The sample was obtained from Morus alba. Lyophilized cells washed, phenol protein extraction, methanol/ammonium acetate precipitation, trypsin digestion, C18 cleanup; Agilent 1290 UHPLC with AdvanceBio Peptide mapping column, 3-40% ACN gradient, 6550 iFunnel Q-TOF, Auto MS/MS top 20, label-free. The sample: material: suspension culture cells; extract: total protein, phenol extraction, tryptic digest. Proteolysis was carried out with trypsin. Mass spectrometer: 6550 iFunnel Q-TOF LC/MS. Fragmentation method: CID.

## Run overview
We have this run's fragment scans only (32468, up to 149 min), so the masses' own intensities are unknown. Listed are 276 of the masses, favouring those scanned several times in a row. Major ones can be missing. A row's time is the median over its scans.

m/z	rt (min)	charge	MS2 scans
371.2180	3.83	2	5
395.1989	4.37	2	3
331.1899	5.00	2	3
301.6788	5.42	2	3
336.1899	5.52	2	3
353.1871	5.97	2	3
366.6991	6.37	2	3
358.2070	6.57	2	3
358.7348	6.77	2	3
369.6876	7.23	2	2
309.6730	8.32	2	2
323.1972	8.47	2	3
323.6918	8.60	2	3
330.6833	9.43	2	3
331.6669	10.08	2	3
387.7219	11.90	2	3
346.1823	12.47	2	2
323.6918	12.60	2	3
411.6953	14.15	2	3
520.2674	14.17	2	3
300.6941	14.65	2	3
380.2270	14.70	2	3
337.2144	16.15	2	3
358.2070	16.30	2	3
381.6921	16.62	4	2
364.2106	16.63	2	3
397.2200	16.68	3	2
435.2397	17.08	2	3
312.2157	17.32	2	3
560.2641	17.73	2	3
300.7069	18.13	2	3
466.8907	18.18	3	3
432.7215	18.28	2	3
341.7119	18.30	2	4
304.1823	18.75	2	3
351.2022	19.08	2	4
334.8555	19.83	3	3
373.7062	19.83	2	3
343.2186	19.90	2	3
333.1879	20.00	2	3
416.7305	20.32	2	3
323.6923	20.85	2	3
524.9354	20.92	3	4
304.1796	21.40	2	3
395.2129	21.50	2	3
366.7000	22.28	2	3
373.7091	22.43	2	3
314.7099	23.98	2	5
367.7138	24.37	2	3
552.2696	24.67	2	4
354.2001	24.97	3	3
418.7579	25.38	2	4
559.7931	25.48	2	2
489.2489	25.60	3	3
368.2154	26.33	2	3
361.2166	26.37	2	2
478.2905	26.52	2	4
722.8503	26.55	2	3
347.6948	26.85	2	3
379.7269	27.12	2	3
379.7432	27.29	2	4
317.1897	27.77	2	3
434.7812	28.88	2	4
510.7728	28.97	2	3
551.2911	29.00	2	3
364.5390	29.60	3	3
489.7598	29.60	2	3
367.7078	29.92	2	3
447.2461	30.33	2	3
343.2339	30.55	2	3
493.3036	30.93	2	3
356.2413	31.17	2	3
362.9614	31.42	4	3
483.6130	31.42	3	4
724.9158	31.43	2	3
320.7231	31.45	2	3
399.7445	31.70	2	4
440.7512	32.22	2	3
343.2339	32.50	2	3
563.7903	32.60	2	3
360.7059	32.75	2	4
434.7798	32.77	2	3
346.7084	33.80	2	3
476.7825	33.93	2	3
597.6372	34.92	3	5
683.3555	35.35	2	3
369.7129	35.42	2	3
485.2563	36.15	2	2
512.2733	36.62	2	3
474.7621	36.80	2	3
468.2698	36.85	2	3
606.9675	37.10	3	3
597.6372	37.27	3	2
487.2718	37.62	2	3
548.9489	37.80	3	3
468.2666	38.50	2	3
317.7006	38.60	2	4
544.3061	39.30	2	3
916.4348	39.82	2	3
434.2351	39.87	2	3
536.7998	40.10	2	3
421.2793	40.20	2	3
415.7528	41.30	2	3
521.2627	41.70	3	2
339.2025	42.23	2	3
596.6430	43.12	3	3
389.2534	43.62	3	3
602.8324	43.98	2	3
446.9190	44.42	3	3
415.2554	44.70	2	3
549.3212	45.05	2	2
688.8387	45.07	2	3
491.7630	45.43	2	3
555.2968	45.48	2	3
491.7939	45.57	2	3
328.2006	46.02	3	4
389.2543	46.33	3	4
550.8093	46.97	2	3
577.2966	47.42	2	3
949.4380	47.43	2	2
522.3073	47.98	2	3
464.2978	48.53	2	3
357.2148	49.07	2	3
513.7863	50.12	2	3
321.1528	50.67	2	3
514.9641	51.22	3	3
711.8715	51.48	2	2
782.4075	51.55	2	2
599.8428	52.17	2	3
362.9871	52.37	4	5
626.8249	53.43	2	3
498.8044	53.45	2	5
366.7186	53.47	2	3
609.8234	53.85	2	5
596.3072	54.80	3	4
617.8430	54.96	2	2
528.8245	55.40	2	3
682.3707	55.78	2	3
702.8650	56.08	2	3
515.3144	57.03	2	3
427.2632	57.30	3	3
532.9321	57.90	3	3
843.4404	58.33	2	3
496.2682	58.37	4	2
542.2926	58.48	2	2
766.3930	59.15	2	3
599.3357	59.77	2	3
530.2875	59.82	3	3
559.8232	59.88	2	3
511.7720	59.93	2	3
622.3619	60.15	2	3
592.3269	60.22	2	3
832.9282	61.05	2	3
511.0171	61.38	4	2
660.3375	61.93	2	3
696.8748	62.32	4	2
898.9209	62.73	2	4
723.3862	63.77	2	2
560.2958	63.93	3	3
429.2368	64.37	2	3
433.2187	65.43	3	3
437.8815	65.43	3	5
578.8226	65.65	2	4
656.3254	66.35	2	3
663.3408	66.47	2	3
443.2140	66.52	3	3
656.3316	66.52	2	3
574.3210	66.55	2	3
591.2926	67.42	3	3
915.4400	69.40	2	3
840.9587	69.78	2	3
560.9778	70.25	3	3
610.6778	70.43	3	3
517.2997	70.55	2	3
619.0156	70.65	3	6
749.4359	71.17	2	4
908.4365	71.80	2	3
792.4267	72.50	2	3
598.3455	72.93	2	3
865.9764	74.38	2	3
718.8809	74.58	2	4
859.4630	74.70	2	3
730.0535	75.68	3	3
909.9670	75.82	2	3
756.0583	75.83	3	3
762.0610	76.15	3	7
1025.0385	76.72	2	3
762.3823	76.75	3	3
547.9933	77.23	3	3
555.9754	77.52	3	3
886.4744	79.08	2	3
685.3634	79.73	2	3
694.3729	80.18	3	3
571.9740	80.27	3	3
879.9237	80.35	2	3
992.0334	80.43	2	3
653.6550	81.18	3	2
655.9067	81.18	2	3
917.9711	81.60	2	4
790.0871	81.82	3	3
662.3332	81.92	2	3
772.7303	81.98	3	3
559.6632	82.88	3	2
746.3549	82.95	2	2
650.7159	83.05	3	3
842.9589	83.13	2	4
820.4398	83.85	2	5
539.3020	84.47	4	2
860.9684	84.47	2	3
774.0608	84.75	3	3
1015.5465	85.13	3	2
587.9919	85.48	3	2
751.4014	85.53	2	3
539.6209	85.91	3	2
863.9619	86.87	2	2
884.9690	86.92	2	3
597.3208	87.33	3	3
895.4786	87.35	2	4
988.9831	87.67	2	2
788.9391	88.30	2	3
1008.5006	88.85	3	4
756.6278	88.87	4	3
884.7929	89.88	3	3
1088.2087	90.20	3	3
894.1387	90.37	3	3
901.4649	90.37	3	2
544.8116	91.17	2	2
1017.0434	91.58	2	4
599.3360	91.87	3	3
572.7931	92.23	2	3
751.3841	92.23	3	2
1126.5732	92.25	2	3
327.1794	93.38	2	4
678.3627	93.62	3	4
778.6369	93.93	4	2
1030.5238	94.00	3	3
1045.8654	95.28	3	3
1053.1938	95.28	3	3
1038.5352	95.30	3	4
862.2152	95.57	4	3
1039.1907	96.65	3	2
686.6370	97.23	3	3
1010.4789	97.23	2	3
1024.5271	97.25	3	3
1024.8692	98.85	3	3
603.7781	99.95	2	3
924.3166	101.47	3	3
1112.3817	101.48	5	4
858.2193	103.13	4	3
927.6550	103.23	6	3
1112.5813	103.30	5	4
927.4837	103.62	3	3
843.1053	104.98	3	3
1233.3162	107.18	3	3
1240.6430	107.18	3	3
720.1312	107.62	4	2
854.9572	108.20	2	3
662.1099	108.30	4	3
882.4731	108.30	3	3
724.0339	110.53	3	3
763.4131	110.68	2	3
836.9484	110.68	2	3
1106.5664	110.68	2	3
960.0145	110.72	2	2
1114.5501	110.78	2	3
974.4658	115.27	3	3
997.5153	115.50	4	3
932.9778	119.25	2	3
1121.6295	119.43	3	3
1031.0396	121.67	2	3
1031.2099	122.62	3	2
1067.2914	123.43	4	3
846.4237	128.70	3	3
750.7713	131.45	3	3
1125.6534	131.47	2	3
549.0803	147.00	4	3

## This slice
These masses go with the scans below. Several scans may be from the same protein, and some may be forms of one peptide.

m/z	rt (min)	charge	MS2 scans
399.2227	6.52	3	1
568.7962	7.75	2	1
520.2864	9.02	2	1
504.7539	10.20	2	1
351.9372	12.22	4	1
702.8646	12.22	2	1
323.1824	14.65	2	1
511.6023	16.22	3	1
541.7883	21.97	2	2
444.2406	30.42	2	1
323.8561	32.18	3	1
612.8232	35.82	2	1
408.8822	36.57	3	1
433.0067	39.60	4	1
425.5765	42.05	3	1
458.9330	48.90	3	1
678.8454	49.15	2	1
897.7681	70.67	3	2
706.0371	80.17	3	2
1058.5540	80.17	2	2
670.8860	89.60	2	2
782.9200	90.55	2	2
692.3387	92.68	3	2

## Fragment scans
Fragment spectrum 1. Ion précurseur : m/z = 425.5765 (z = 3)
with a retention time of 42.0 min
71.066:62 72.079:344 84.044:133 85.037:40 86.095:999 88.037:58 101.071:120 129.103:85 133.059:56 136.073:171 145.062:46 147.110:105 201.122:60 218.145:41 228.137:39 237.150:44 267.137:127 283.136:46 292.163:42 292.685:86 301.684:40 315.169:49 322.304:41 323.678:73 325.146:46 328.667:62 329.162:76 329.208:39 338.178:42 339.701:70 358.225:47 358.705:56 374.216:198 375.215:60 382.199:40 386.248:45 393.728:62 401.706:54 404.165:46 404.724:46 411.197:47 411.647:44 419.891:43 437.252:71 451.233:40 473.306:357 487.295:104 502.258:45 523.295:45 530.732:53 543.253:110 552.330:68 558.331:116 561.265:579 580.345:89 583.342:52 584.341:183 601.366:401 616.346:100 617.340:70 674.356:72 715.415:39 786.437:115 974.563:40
Putative peptide: DGKPYIQVNIK (0.99)
What each peak is: 72.079 -> immonium V | 84.044 -> immonium Q-NH3 | 86.095 -> immonium L/I | 101.071 -> immonium Q | 129.103 -> y1-H2O | 136.073 -> immonium Y | 145.062 -> a2 | 147.110 -> y1 | 283.136 -> b3-H2O | 329.162 -> b6-NH3++ | 401.706 -> b7++ | 473.306 -> y4 | 543.253 -> b5-H2O | 561.265 -> b5 | 580.345 -> y10++ | 584.341 -> y5-NH3 | 601.366 -> y5 | 674.356 -> b6 | 974.563 -> y8

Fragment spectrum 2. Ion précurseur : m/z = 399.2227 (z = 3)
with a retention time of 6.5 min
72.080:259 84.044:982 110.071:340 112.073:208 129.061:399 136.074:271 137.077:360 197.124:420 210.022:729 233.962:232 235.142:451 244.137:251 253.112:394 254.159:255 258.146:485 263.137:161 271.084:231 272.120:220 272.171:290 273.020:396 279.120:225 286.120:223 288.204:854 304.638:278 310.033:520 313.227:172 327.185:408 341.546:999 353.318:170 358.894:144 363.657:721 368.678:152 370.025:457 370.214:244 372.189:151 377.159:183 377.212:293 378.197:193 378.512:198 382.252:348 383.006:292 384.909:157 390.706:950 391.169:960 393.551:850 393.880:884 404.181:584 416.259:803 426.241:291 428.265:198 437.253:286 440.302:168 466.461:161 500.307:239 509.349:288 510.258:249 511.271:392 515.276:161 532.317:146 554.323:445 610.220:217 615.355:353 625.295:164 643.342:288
Putative peptide: RALSSQHQIR (0.80)
What each peak is: 84.044 -> immonium Q-NH3 | 110.071 -> immonium H | 258.146 -> b5++ | 288.204 -> y2 | 313.227 -> a3 | 390.706 -> b7++ | 393.551 -> p-NH3+++ | 416.259 -> y3 | 428.265 -> b4 | 511.271 -> b9++ | 615.355 -> a6 | 643.342 -> b6

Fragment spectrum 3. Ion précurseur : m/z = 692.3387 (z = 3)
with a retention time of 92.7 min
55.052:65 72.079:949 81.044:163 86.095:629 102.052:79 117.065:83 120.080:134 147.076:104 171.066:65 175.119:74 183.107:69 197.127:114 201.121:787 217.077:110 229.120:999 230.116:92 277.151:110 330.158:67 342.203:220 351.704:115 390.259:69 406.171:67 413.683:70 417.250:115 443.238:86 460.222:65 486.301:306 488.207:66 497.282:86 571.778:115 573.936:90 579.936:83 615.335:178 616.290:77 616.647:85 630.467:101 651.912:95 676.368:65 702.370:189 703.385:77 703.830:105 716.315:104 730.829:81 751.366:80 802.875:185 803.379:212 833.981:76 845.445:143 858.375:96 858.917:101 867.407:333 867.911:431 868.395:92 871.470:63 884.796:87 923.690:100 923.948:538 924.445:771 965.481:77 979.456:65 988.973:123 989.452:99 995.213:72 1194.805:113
Putative peptide: VEIESLFDGVDFSEPLTR + a sodium ion in place of a proton (+21.982 Da) (site open) (0.40)
What each peak is: 72.079 -> immonium V | 86.095 -> immonium L/I | 120.080 -> immonium F | 175.119 -> y1 | 201.121 -> a2 | 229.120 -> b2 | 342.203 -> b3 | 486.301 -> y4 | 571.778 -> y10++ | 615.335 -> y5 | 702.370 -> y6 | 802.875 -> y14++ | 803.379 -> y14++ M+1 | 867.407 -> y15++ | 867.911 -> y15++ M+1 | 923.948 -> y16++ | 924.445 -> y16++ M+1 | 979.456 -> y17-H2O++

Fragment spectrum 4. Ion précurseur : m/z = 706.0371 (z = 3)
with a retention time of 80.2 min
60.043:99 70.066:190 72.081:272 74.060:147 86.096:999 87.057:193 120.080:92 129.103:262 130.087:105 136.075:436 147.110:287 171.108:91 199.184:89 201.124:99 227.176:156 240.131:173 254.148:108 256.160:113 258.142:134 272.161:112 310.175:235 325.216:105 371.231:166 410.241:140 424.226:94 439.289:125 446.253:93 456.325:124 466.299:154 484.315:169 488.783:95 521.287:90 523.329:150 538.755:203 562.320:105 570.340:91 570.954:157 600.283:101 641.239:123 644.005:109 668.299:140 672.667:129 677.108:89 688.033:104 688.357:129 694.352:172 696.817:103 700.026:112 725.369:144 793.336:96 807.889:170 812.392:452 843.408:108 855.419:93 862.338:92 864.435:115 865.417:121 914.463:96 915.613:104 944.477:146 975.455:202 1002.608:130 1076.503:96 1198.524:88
Putative peptide: LGTVIGIDLGTTYSC[Carbamidomethyl]VGVYK (0.90)
What each peak is: 60.043 -> immonium S | 72.081 -> immonium V | 74.060 -> y1++ | 86.096 -> immonium L/I | 129.103 -> y1-H2O | 130.087 -> y1-NH3 | 136.075 -> immonium Y | 201.124 -> internal TV | 254.148 -> b3-H2O | 258.142 -> internal GTV | 272.161 -> b3 | 310.175 -> y2 | 371.231 -> b4 | 466.299 -> b5-H2O | 484.315 -> b5 | 523.329 -> b6-H2O | 538.755 -> y9++ | 700.026 -> p-H2O+++ | 725.369 -> y6 | 807.889 -> y15-H2O++ | 812.392 -> y7 | 864.435 -> y16-H2O++ | 914.463 -> y17-NH3++ | 975.455 -> y8 | 1076.503 -> y9

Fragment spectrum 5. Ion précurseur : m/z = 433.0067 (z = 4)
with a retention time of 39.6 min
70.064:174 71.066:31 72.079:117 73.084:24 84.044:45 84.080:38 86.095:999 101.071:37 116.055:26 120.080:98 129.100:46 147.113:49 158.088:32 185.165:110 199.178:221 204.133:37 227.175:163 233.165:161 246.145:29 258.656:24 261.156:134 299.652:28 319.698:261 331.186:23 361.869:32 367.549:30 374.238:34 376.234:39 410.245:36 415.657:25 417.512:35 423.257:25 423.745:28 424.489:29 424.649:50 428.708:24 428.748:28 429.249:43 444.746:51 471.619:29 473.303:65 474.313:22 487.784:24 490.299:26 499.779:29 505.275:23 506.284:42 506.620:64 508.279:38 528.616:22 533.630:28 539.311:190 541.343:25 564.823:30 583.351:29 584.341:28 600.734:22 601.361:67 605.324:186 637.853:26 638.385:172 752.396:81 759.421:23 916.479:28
Against scan 1, the neutral mass is about 454.29 Da heavier. Recurring here: scan 1's y1, y4 and y5.
Putative peptide: IVNKDGKPYIQVNIK (0.99)
What each peak is: 70.064 -> immonium P | 71.066 -> immonium P M+1 | 72.079 -> immonium V | 84.044 -> immonium Q-NH3 | 84.080 -> immonium K-NH3 | 86.095 -> immonium L/I | 101.071 -> immonium Q | 129.100 -> y1-H2O | 147.113 -> y1 | 185.165 -> a2 | 374.238 -> y3 | 428.748 -> p-NH3++++ | 473.303 -> y4 | 487.784 -> y8++ | 506.284 -> y13+++ | 506.620 -> y13+++ M+1 | 508.279 -> b9++ | 539.311 -> y14+++ | 564.823 -> b10++ | 584.341 -> y5-NH3 | 601.361 -> y5 | 637.853 -> y11++

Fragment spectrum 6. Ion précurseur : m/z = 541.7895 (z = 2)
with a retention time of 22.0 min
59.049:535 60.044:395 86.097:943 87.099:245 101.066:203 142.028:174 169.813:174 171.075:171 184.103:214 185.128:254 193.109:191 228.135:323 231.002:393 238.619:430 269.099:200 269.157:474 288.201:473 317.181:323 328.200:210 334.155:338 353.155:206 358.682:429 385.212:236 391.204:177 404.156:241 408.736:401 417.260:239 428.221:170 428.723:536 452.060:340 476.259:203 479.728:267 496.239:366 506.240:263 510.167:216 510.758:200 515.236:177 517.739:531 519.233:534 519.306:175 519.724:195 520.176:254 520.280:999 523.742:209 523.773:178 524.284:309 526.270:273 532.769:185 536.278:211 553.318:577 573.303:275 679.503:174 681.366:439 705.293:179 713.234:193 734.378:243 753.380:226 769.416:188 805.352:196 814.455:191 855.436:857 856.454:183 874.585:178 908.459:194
Putative peptide: [Carbamyl]-ALSSQHQIR (0.75)
What each peak is: 60.044 -> immonium S | 86.097 -> immonium L/I | 228.135 -> b2 | 288.201 -> y2 | 334.155 -> b6++ | 353.155 -> internal SQH | 428.221 -> y7++ | 476.259 -> y8-NH3++ | 532.769 -> p-H2O++ | 553.318 -> y4 | 681.366 -> y5 | 855.436 -> y7 | 908.459 -> b8

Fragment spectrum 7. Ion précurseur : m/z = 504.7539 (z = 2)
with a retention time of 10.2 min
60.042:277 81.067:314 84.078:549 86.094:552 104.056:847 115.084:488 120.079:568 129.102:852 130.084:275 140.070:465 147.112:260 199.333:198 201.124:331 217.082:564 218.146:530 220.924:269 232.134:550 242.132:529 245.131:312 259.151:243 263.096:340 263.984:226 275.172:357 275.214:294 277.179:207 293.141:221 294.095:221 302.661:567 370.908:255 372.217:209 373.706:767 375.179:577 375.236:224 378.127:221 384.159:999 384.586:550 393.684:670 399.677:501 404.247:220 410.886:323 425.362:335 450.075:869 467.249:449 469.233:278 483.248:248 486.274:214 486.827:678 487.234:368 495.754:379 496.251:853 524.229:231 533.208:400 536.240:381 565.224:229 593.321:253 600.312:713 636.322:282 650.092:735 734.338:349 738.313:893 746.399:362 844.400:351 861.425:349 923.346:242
Putative peptide: FDDKEVQK (0.95)
What each peak is: 120.079 -> immonium F | 129.102 -> y1-H2O | 130.084 -> y1-NH3 | 147.112 -> y1 | 275.172 -> y2 | 373.706 -> y6++ | 378.127 -> b3 | 495.754 -> p-H2O++ | 734.338 -> b6 | 746.399 -> y6 | 844.400 -> b7-H2O | 861.425 -> y7

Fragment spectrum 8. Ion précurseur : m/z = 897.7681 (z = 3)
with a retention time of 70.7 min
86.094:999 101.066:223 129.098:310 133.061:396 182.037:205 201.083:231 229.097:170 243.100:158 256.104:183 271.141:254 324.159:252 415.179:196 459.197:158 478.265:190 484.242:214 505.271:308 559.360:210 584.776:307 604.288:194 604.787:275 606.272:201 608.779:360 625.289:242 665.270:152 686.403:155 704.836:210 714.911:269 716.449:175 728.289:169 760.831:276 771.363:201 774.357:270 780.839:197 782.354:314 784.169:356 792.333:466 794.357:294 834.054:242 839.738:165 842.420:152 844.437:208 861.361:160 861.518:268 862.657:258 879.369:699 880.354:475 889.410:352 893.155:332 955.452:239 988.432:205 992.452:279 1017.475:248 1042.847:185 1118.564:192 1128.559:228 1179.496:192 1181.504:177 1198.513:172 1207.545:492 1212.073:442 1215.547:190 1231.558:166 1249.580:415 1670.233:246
Putative peptide: GVNPDEAVAYGAAVQGSILSGEGGDETK (0.90)
What each peak is: 86.094 -> immonium L/I | 271.141 -> b3 | 415.179 -> internal DEAV | 606.272 -> y6 | 625.289 -> y13++ | 782.354 -> b8 | 792.333 -> y8 | 861.361 -> y9-H2O | 879.369 -> y9 | 955.452 -> y20++ | 992.452 -> y10 | 1198.513 -> b13-NH3 | 1215.547 -> b13 | 1231.558 -> y13-H2O | 1249.580 -> y13

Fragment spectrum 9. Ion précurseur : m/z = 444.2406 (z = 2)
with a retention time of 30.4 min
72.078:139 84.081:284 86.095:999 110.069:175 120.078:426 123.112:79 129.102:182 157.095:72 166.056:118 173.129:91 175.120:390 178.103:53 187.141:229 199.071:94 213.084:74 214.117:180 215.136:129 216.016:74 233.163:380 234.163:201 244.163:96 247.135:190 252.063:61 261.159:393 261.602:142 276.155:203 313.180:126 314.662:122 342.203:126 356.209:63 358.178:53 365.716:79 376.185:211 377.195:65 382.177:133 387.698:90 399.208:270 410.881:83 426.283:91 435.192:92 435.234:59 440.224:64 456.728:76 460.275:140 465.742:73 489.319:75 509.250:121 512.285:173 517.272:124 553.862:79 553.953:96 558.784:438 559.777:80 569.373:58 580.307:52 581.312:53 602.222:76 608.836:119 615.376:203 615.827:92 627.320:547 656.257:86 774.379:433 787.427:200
Putative peptide: IFDISHR (0.95)
What each peak is: 86.095 -> immonium L/I | 110.069 -> immonium H | 120.078 -> immonium F | 175.120 -> y1 | 233.163 -> a2 | 261.159 -> b2 | 358.178 -> b3-H2O | 376.185 -> b3 | 387.698 -> y6++ | 399.208 -> y3 | 435.234 -> p-H2O++ | 627.320 -> y5

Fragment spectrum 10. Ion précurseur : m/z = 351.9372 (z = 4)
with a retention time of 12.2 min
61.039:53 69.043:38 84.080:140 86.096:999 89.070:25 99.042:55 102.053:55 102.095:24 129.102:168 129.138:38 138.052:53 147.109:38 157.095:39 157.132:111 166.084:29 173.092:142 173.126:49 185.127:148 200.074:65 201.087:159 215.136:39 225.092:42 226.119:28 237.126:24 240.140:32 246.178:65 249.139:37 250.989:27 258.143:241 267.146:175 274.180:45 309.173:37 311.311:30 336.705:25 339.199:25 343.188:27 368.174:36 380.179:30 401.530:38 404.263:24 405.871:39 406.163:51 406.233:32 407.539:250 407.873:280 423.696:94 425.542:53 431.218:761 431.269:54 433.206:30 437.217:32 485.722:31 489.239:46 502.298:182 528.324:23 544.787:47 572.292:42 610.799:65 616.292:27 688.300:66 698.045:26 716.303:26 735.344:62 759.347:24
Putative peptide: LADKLESDEKEK (0.90)
What each peak is: 84.080 -> immonium K-NH3 | 86.096 -> immonium L/I | 129.102 -> y1-H2O | 147.109 -> y1 | 157.132 -> a2 | 185.127 -> b2 | 258.143 -> y2-H2O | 267.146 -> y4++ | 368.174 -> y6++ | 407.539 -> y10+++ | 407.873 -> y10+++ M+1 | 423.696 -> y7-H2O++ | 431.218 -> y11+++ | 489.239 -> y8++ | 610.799 -> y10++ | 735.344 -> y6

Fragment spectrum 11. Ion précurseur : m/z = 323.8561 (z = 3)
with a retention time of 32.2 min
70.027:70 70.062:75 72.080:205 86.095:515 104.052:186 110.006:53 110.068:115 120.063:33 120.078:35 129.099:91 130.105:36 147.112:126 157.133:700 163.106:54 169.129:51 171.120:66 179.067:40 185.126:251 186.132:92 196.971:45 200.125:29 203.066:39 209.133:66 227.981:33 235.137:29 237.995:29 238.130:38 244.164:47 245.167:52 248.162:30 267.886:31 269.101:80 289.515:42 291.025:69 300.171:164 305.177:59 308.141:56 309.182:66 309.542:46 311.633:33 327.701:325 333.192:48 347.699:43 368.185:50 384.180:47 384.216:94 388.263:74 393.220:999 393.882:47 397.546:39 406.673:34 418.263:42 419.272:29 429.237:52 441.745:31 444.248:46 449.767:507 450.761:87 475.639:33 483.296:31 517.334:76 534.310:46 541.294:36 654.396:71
Putative peptide: ALMHVIGTK (0.99)
What each peak is: 72.080 -> immonium V | 86.095 -> immonium L/I | 104.052 -> immonium M | 147.112 -> y1 | 157.133 -> a2 | 185.126 -> b2 | 248.162 -> y2 | 305.177 -> y3 | 327.701 -> y6++ | 333.192 -> b6++ | 384.216 -> y7-H2O++ | 393.220 -> y7++ | 418.263 -> y4 | 449.767 -> y8++ | 517.334 -> y5 | 654.396 -> y6

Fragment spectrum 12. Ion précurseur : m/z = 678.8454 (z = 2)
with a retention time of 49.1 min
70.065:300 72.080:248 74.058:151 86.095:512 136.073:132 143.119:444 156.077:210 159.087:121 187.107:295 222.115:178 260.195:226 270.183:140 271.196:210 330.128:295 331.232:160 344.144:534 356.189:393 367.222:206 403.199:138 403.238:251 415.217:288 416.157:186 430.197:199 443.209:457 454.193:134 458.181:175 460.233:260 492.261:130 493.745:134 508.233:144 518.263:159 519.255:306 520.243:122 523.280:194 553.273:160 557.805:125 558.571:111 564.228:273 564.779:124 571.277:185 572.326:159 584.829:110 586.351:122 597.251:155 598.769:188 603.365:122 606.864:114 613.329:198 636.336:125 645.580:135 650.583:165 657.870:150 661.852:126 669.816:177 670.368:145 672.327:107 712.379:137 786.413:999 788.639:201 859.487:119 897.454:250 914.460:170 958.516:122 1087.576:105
Putative peptide: LDDVQPGIYSIH (0.99)
What each peak is: 70.065 -> immonium P | 72.080 -> immonium V | 86.095 -> immonium L/I | 136.073 -> immonium Y | 156.077 -> y1 | 330.128 -> internal DDV | 344.144 -> b3 | 356.189 -> y3 | 415.217 -> a4 | 443.209 -> b4 | 518.263 -> internal PGIYS | 519.255 -> y4 | 553.273 -> b5-H2O | 564.779 -> y10++ | 571.277 -> b5 | 786.413 -> y7 | 897.454 -> y8-NH3 | 914.460 -> y8

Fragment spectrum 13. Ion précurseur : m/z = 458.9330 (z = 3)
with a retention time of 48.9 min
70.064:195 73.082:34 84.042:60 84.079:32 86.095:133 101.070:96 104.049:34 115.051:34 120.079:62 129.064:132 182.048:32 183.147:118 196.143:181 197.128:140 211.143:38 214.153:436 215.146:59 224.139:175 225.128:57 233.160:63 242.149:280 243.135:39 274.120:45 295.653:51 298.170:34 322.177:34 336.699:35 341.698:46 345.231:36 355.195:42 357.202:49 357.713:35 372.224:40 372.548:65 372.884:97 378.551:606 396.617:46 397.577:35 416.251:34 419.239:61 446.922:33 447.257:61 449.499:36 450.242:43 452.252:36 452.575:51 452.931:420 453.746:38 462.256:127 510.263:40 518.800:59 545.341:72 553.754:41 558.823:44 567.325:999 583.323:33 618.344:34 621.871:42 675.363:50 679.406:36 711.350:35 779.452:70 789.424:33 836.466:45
Putative peptide: QIPLSGPHSIIGR (0.99)
What each peak is: 70.064 -> immonium P | 86.095 -> immonium L/I | 101.070 -> a1 | 211.143 -> internal IP | 214.153 -> a2 | 224.139 -> b2-H2O | 225.128 -> b2-NH3 | 242.149 -> b2 | 322.177 -> b3-NH3 | 341.698 -> y6++ | 345.231 -> y3 | 355.195 -> internal PLSG | 378.551 -> y11+++ | 450.242 -> b9-H2O++ | 452.252 -> internal PLSGP | 452.931 -> p-H2O+++ | 453.746 -> y9-NH3++ | 462.256 -> y9++ | 518.800 -> y10++ | 545.341 -> y5 | 558.823 -> y11-NH3++ | 567.325 -> y11++ | 779.452 -> y7 | 836.466 -> y8

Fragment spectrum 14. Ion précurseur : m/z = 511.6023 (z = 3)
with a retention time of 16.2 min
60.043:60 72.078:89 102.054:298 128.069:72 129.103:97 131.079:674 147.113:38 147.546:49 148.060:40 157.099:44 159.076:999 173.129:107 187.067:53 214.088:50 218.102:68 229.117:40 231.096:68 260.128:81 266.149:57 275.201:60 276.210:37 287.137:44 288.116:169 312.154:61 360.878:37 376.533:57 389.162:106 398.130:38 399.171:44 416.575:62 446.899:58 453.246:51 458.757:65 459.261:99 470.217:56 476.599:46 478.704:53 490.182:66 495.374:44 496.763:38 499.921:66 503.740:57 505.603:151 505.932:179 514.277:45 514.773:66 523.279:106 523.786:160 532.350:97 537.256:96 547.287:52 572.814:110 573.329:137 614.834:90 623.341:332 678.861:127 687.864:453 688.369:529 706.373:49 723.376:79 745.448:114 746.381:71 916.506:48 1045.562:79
Putative peptide: unknown

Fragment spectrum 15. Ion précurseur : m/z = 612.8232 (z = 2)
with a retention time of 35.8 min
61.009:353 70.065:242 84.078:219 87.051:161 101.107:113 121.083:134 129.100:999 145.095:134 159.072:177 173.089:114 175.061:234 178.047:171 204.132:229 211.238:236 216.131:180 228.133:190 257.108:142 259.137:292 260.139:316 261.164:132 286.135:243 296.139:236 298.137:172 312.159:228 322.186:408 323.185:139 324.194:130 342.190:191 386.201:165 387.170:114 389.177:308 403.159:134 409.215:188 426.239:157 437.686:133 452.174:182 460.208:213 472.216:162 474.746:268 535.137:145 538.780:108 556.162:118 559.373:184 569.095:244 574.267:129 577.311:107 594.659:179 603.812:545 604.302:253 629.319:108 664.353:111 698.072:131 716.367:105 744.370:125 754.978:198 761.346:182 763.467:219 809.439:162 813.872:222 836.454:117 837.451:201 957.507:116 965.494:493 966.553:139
Putative peptide: MKETAEAFLGK (0.90)
What each peak is: 101.107 -> immonium K | 129.100 -> y1-H2O | 204.132 -> y2 | 260.139 -> b2 | 389.177 -> b3 | 472.216 -> b4-H2O | 474.746 -> y9-NH3++ | 538.780 -> y10-NH3++ | 603.812 -> p-H2O++ | 604.302 -> p-NH3++ | 664.353 -> y6 | 761.346 -> b7 | 836.454 -> y8 | 965.494 -> y9

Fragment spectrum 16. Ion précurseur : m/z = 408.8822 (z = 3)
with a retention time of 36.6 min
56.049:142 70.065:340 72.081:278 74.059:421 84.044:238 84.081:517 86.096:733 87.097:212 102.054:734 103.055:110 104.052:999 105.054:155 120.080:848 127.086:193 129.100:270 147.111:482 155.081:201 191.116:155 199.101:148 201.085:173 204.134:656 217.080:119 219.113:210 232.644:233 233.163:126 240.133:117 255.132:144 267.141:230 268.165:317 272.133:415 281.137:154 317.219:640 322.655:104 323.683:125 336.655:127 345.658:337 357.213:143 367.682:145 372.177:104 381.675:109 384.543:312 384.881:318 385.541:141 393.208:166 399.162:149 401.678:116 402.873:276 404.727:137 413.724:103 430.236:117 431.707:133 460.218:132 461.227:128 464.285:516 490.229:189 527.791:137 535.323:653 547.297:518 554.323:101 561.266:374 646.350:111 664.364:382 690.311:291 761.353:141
Same neutral mass as scan 15, at another charge. Recurring here: scan 15's b7, y2 and y6.
Putative peptide: MKETAEAFLGK (0.99)
What each peak is: 74.059 -> y1++ | 84.044 -> immonium E-H2O | 84.081 -> immonium K-NH3 | 86.096 -> immonium L/I | 102.054 -> immonium E | 104.052 -> immonium M | 105.054 -> immonium M M+1 | 120.080 -> immonium F | 129.100 -> y1-H2O | 147.111 -> y1 | 191.116 -> internal AF-CO | 201.085 -> internal AE | 204.134 -> y2 | 219.113 -> internal AF | 232.644 -> y4++ | 268.165 -> y5++ | 272.133 -> b5-H2O++ | 281.137 -> b5++ | 317.219 -> y3 | 323.683 -> y6-H2O++ | 336.655 -> b6-H2O++ | 345.658 -> b6++ | 372.177 -> b7-H2O++ | 402.873 -> p-H2O+++ | 464.285 -> y4 | 490.229 -> b4 | 535.323 -> y5 | 547.297 -> y10++ | 561.266 -> b5 | 646.350 -> y6-H2O | 664.364 -> y6 | 690.311 -> b6 | 761.353 -> b7

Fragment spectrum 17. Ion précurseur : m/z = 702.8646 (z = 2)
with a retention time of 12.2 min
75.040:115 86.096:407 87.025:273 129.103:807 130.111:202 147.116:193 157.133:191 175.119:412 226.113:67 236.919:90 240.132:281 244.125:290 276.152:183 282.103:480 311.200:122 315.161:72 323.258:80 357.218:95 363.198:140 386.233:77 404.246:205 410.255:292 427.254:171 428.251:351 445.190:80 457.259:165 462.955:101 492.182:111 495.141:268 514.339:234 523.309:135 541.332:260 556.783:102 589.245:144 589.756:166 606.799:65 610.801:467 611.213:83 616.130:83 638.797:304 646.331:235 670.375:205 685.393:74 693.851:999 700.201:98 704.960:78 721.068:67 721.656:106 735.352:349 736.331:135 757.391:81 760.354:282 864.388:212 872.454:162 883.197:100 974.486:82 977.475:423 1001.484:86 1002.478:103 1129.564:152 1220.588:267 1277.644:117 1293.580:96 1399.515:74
Putative peptide: LADKLESDEKEK (0.99)
What each peak is: 86.096 -> immonium L/I | 129.103 -> y1-H2O | 157.133 -> a2 | 276.152 -> y2 | 386.233 -> y3-H2O | 404.246 -> y3 | 428.251 -> b4 | 445.190 -> internal LESD | 541.332 -> b5 | 556.783 -> b10-NH3++ | 610.801 -> y10++ | 646.331 -> y11++ | 670.375 -> b6 | 693.851 -> p-H2O++ | 735.352 -> y6 | 864.388 -> y7 | 977.475 -> y8 | 1001.484 -> b9 | 1129.564 -> b10 | 1220.588 -> y10

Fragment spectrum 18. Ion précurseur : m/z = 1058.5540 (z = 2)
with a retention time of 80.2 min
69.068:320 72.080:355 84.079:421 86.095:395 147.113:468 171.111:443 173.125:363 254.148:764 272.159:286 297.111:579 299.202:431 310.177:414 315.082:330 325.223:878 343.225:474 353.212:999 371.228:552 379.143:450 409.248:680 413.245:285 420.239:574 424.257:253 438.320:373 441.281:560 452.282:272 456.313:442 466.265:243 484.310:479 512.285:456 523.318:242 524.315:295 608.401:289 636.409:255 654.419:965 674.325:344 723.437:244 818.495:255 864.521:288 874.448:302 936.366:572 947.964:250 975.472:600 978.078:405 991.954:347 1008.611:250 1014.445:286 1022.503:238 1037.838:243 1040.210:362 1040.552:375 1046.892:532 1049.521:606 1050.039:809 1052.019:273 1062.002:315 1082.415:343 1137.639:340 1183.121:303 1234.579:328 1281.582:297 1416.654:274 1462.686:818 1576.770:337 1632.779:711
Same neutral mass as scan 4, at another charge and at about the same time. Shared peaks include scan 4's b3, b4, b5, y2 and y8.
Putative peptide: LGTVIGIDLGTTYSC[Carbamidomethyl]VGVYK (0.99)
What each peak is: 72.080 -> immonium V | 86.095 -> immonium L/I | 147.113 -> y1 | 171.111 -> b2 | 254.148 -> b3-H2O | 272.159 -> b3 | 310.177 -> y2 | 353.212 -> b4-H2O | 371.228 -> b4 | 409.248 -> y3 | 466.265 -> y4 | 484.310 -> b5 | 523.318 -> b6-H2O | 636.409 -> b7-H2O | 654.419 -> b7 | 674.325 -> y12++ | 864.521 -> b9-H2O | 975.472 -> y8 | 1050.039 -> p-NH3++ | 1234.579 -> y11 | 1462.686 -> y13 | 1632.779 -> y15

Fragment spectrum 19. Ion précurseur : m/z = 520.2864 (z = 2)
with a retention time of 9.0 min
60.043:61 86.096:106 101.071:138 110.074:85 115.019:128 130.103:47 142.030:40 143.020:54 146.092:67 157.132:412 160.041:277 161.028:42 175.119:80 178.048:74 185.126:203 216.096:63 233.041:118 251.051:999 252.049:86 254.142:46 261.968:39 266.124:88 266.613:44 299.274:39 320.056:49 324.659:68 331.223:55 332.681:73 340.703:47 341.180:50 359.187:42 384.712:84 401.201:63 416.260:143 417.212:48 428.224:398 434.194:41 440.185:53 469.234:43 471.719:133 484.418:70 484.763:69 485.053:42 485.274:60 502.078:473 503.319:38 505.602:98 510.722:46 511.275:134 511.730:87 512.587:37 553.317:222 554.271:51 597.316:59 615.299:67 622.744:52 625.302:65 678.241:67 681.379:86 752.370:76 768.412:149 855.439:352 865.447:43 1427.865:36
Putative peptide: ALSSQHQIR (0.99)
What each peak is: 60.043 -> immonium S | 86.096 -> immonium L/I | 101.071 -> immonium Q | 110.074 -> immonium H | 157.132 -> a2 | 175.119 -> y1 | 185.126 -> b2 | 332.681 -> y5-NH3++ | 341.180 -> b4-H2O | 359.187 -> b4 | 384.712 -> y6++ | 416.260 -> y3 | 428.224 -> y7++ | 440.185 -> internal SSQH | 469.234 -> b5-H2O | 484.763 -> y8++ | 511.275 -> p-H2O++ | 553.317 -> y4 | 681.379 -> y5 | 752.370 -> b7 | 768.412 -> y6 | 855.439 -> y7 | 865.447 -> b8

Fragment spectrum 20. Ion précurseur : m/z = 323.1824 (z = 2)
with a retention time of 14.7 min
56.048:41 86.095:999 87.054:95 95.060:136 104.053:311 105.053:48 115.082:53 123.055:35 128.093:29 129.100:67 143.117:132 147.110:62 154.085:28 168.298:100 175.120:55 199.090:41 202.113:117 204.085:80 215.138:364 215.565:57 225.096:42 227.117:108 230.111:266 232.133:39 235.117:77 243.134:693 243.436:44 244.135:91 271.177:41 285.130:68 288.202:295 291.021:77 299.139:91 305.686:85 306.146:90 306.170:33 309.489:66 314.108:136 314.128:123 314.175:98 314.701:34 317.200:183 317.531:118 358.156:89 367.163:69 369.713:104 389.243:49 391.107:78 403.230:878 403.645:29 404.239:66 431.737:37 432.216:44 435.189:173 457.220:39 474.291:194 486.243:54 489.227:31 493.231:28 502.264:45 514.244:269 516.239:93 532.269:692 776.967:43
Putative peptide: unknown

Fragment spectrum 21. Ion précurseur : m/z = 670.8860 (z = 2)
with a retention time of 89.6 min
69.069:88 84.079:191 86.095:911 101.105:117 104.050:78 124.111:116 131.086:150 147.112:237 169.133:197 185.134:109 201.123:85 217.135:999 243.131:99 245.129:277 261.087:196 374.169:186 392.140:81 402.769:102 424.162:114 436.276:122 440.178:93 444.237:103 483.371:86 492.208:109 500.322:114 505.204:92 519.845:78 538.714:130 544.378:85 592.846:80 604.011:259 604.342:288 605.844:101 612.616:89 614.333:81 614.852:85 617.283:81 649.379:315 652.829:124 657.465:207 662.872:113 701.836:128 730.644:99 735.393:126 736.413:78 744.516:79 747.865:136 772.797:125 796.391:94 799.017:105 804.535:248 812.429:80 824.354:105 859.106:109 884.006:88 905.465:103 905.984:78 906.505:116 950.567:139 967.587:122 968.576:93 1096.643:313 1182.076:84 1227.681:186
Putative peptide: IMEYFIK[Carbamyl]LIK (0.75) or IMEYFIKLIK[Carbamyl] (0.10)
What each peak is, assuming the first: 86.095 -> immonium L/I | 101.105 -> immonium K | 104.050 -> immonium M | 147.112 -> y1 | 217.135 -> a2 | 245.129 -> b2 | 261.087 -> internal ME | 374.169 -> b3 | 402.769 -> y6++ | 440.178 -> internal EYF | 544.378 -> y4 | 614.333 -> y9++ | 657.465 -> y5 | 804.535 -> y6 | 950.567 -> y7-NH3 | 967.587 -> y7 | 1096.643 -> y8 | 1227.681 -> y9

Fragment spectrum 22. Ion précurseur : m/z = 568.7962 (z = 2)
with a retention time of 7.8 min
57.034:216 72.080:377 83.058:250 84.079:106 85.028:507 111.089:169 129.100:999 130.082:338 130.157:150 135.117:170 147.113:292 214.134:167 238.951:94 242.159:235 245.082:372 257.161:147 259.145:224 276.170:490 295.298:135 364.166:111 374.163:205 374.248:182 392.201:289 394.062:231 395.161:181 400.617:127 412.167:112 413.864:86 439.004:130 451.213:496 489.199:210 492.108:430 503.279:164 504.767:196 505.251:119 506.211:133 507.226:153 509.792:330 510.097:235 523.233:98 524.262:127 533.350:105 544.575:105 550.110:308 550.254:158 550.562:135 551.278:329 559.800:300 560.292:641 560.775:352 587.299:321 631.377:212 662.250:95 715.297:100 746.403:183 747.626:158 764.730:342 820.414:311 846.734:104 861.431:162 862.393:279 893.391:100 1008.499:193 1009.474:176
Relative to scan 7, this peptide measures about 128.08 Da heavier. Recurring here: scan 7's y1, y6 and y7.
Putative peptide: KFDDKEVQK (0.90)
What each peak is: 72.080 -> immonium V | 84.079 -> immonium K-NH3 | 129.100 -> y1-H2O | 147.113 -> y1 | 257.161 -> y2-H2O | 259.145 -> b2-NH3 | 276.170 -> b2 | 489.199 -> b4-NH3 | 503.279 -> y4 | 559.800 -> p-H2O++ | 560.292 -> p-NH3++ | 631.377 -> y5 | 746.403 -> y6 | 861.431 -> y7 | 1008.499 -> y8

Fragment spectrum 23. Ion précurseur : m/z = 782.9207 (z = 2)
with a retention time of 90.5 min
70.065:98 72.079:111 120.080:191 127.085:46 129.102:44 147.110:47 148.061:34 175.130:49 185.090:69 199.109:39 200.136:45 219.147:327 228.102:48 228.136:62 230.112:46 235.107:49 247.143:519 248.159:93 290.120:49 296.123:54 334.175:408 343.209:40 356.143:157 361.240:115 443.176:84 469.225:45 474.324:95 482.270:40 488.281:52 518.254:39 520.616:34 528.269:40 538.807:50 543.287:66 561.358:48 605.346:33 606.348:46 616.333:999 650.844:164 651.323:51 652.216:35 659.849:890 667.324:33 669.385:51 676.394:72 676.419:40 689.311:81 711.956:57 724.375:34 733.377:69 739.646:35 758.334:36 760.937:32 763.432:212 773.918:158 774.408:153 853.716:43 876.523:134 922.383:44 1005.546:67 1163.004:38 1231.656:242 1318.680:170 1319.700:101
Putative peptide: no confident match

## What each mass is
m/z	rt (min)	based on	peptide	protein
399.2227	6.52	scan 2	RALSSQHQIR (uncertain)	Luminal-binding protein 5 (W9RWI9), if the peptide is right
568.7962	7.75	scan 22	KFDDKEVQK	Luminal-binding protein 5 (W9RWI9)
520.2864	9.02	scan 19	ALSSQHQIR	Luminal-binding protein 5 (W9RWI9)
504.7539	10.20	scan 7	FDDKEVQK	Luminal-binding protein 5 (W9RWI9)
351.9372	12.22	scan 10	LADKLESDEKEK	Luminal-binding protein 5 (W9RWI9)
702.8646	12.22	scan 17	LADKLESDEKEK	Luminal-binding protein 5 (W9RWI9)
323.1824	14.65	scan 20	no label	-
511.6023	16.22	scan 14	no label	-
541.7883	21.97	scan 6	[Carbamyl]-ALSSQHQIR (uncertain)	Luminal-binding protein 5 (W9RWI9), if the peptide is right
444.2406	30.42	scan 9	IFDISHR	Kynurenine formamidase (W9S644)
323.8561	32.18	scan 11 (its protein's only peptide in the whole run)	ALMHVIGTK	Core domain-containing protein (W9QGG6) (rests on one peptide)
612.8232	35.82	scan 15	MKETAEAFLGK	Luminal-binding protein 5 (W9RWI9)
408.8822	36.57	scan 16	MKETAEAFLGK	Luminal-binding protein 5 (W9RWI9)
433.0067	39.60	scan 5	IVNKDGKPYIQVNIK	Luminal-binding protein 5 (W9RWI9)
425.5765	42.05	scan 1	DGKPYIQVNIK	Luminal-binding protein 5 (W9RWI9)
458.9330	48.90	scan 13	QIPLSGPHSIIGR	superoxide dismutase (W9RSS6)
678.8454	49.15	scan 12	LDDVQPGIYSIH	Kynurenine formamidase (W9S644)
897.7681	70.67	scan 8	GVNPDEAVAYGAAVQGSILSGEGGDETK	Luminal-binding protein 5 (W9RWI9)
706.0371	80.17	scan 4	LGTVIGIDLGTTYSC[Carbamidomethyl]VGVYK	Luminal-binding protein 5 (W9RWI9)
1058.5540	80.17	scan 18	LGTVIGIDLGTTYSC[Carbamidomethyl]VGVYK	Luminal-binding protein 5 (W9RWI9)
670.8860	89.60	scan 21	IMEYFIK[Carbamyl]LIK (site uncertain)	Luminal-binding protein 5 (W9RWI9)
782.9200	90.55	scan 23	no label	-
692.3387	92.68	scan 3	VEIESLFDGVDFSEPLTR and a sodium ion in place of a proton (+21.982 Da), position not fixed by the fragments (only a guess)	Luminal-binding protein 5 (W9RWI9), if the peptide is right

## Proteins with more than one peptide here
- Scans 1, 4, 5, 7, 8, 10, 15, 16, 17, 18, 19, 21 and 22: 10 peptides of Luminal-binding protein 5 (L484_007819, W9RWI9, Morus notabilis). These scans cover residues 35-54, 109-117, 126-140, 160-170, 269-278, 305-313, 394-421 and 591-602 of its 667 residues. Scans 2, 3 and 6 may belong here too.
- Scans 9 and 12: 2 peptides of Kynurenine formamidase (L484_027457, W9S644, Morus notabilis). These scans cover residues 60-66 and 270-281 of its 301 residues.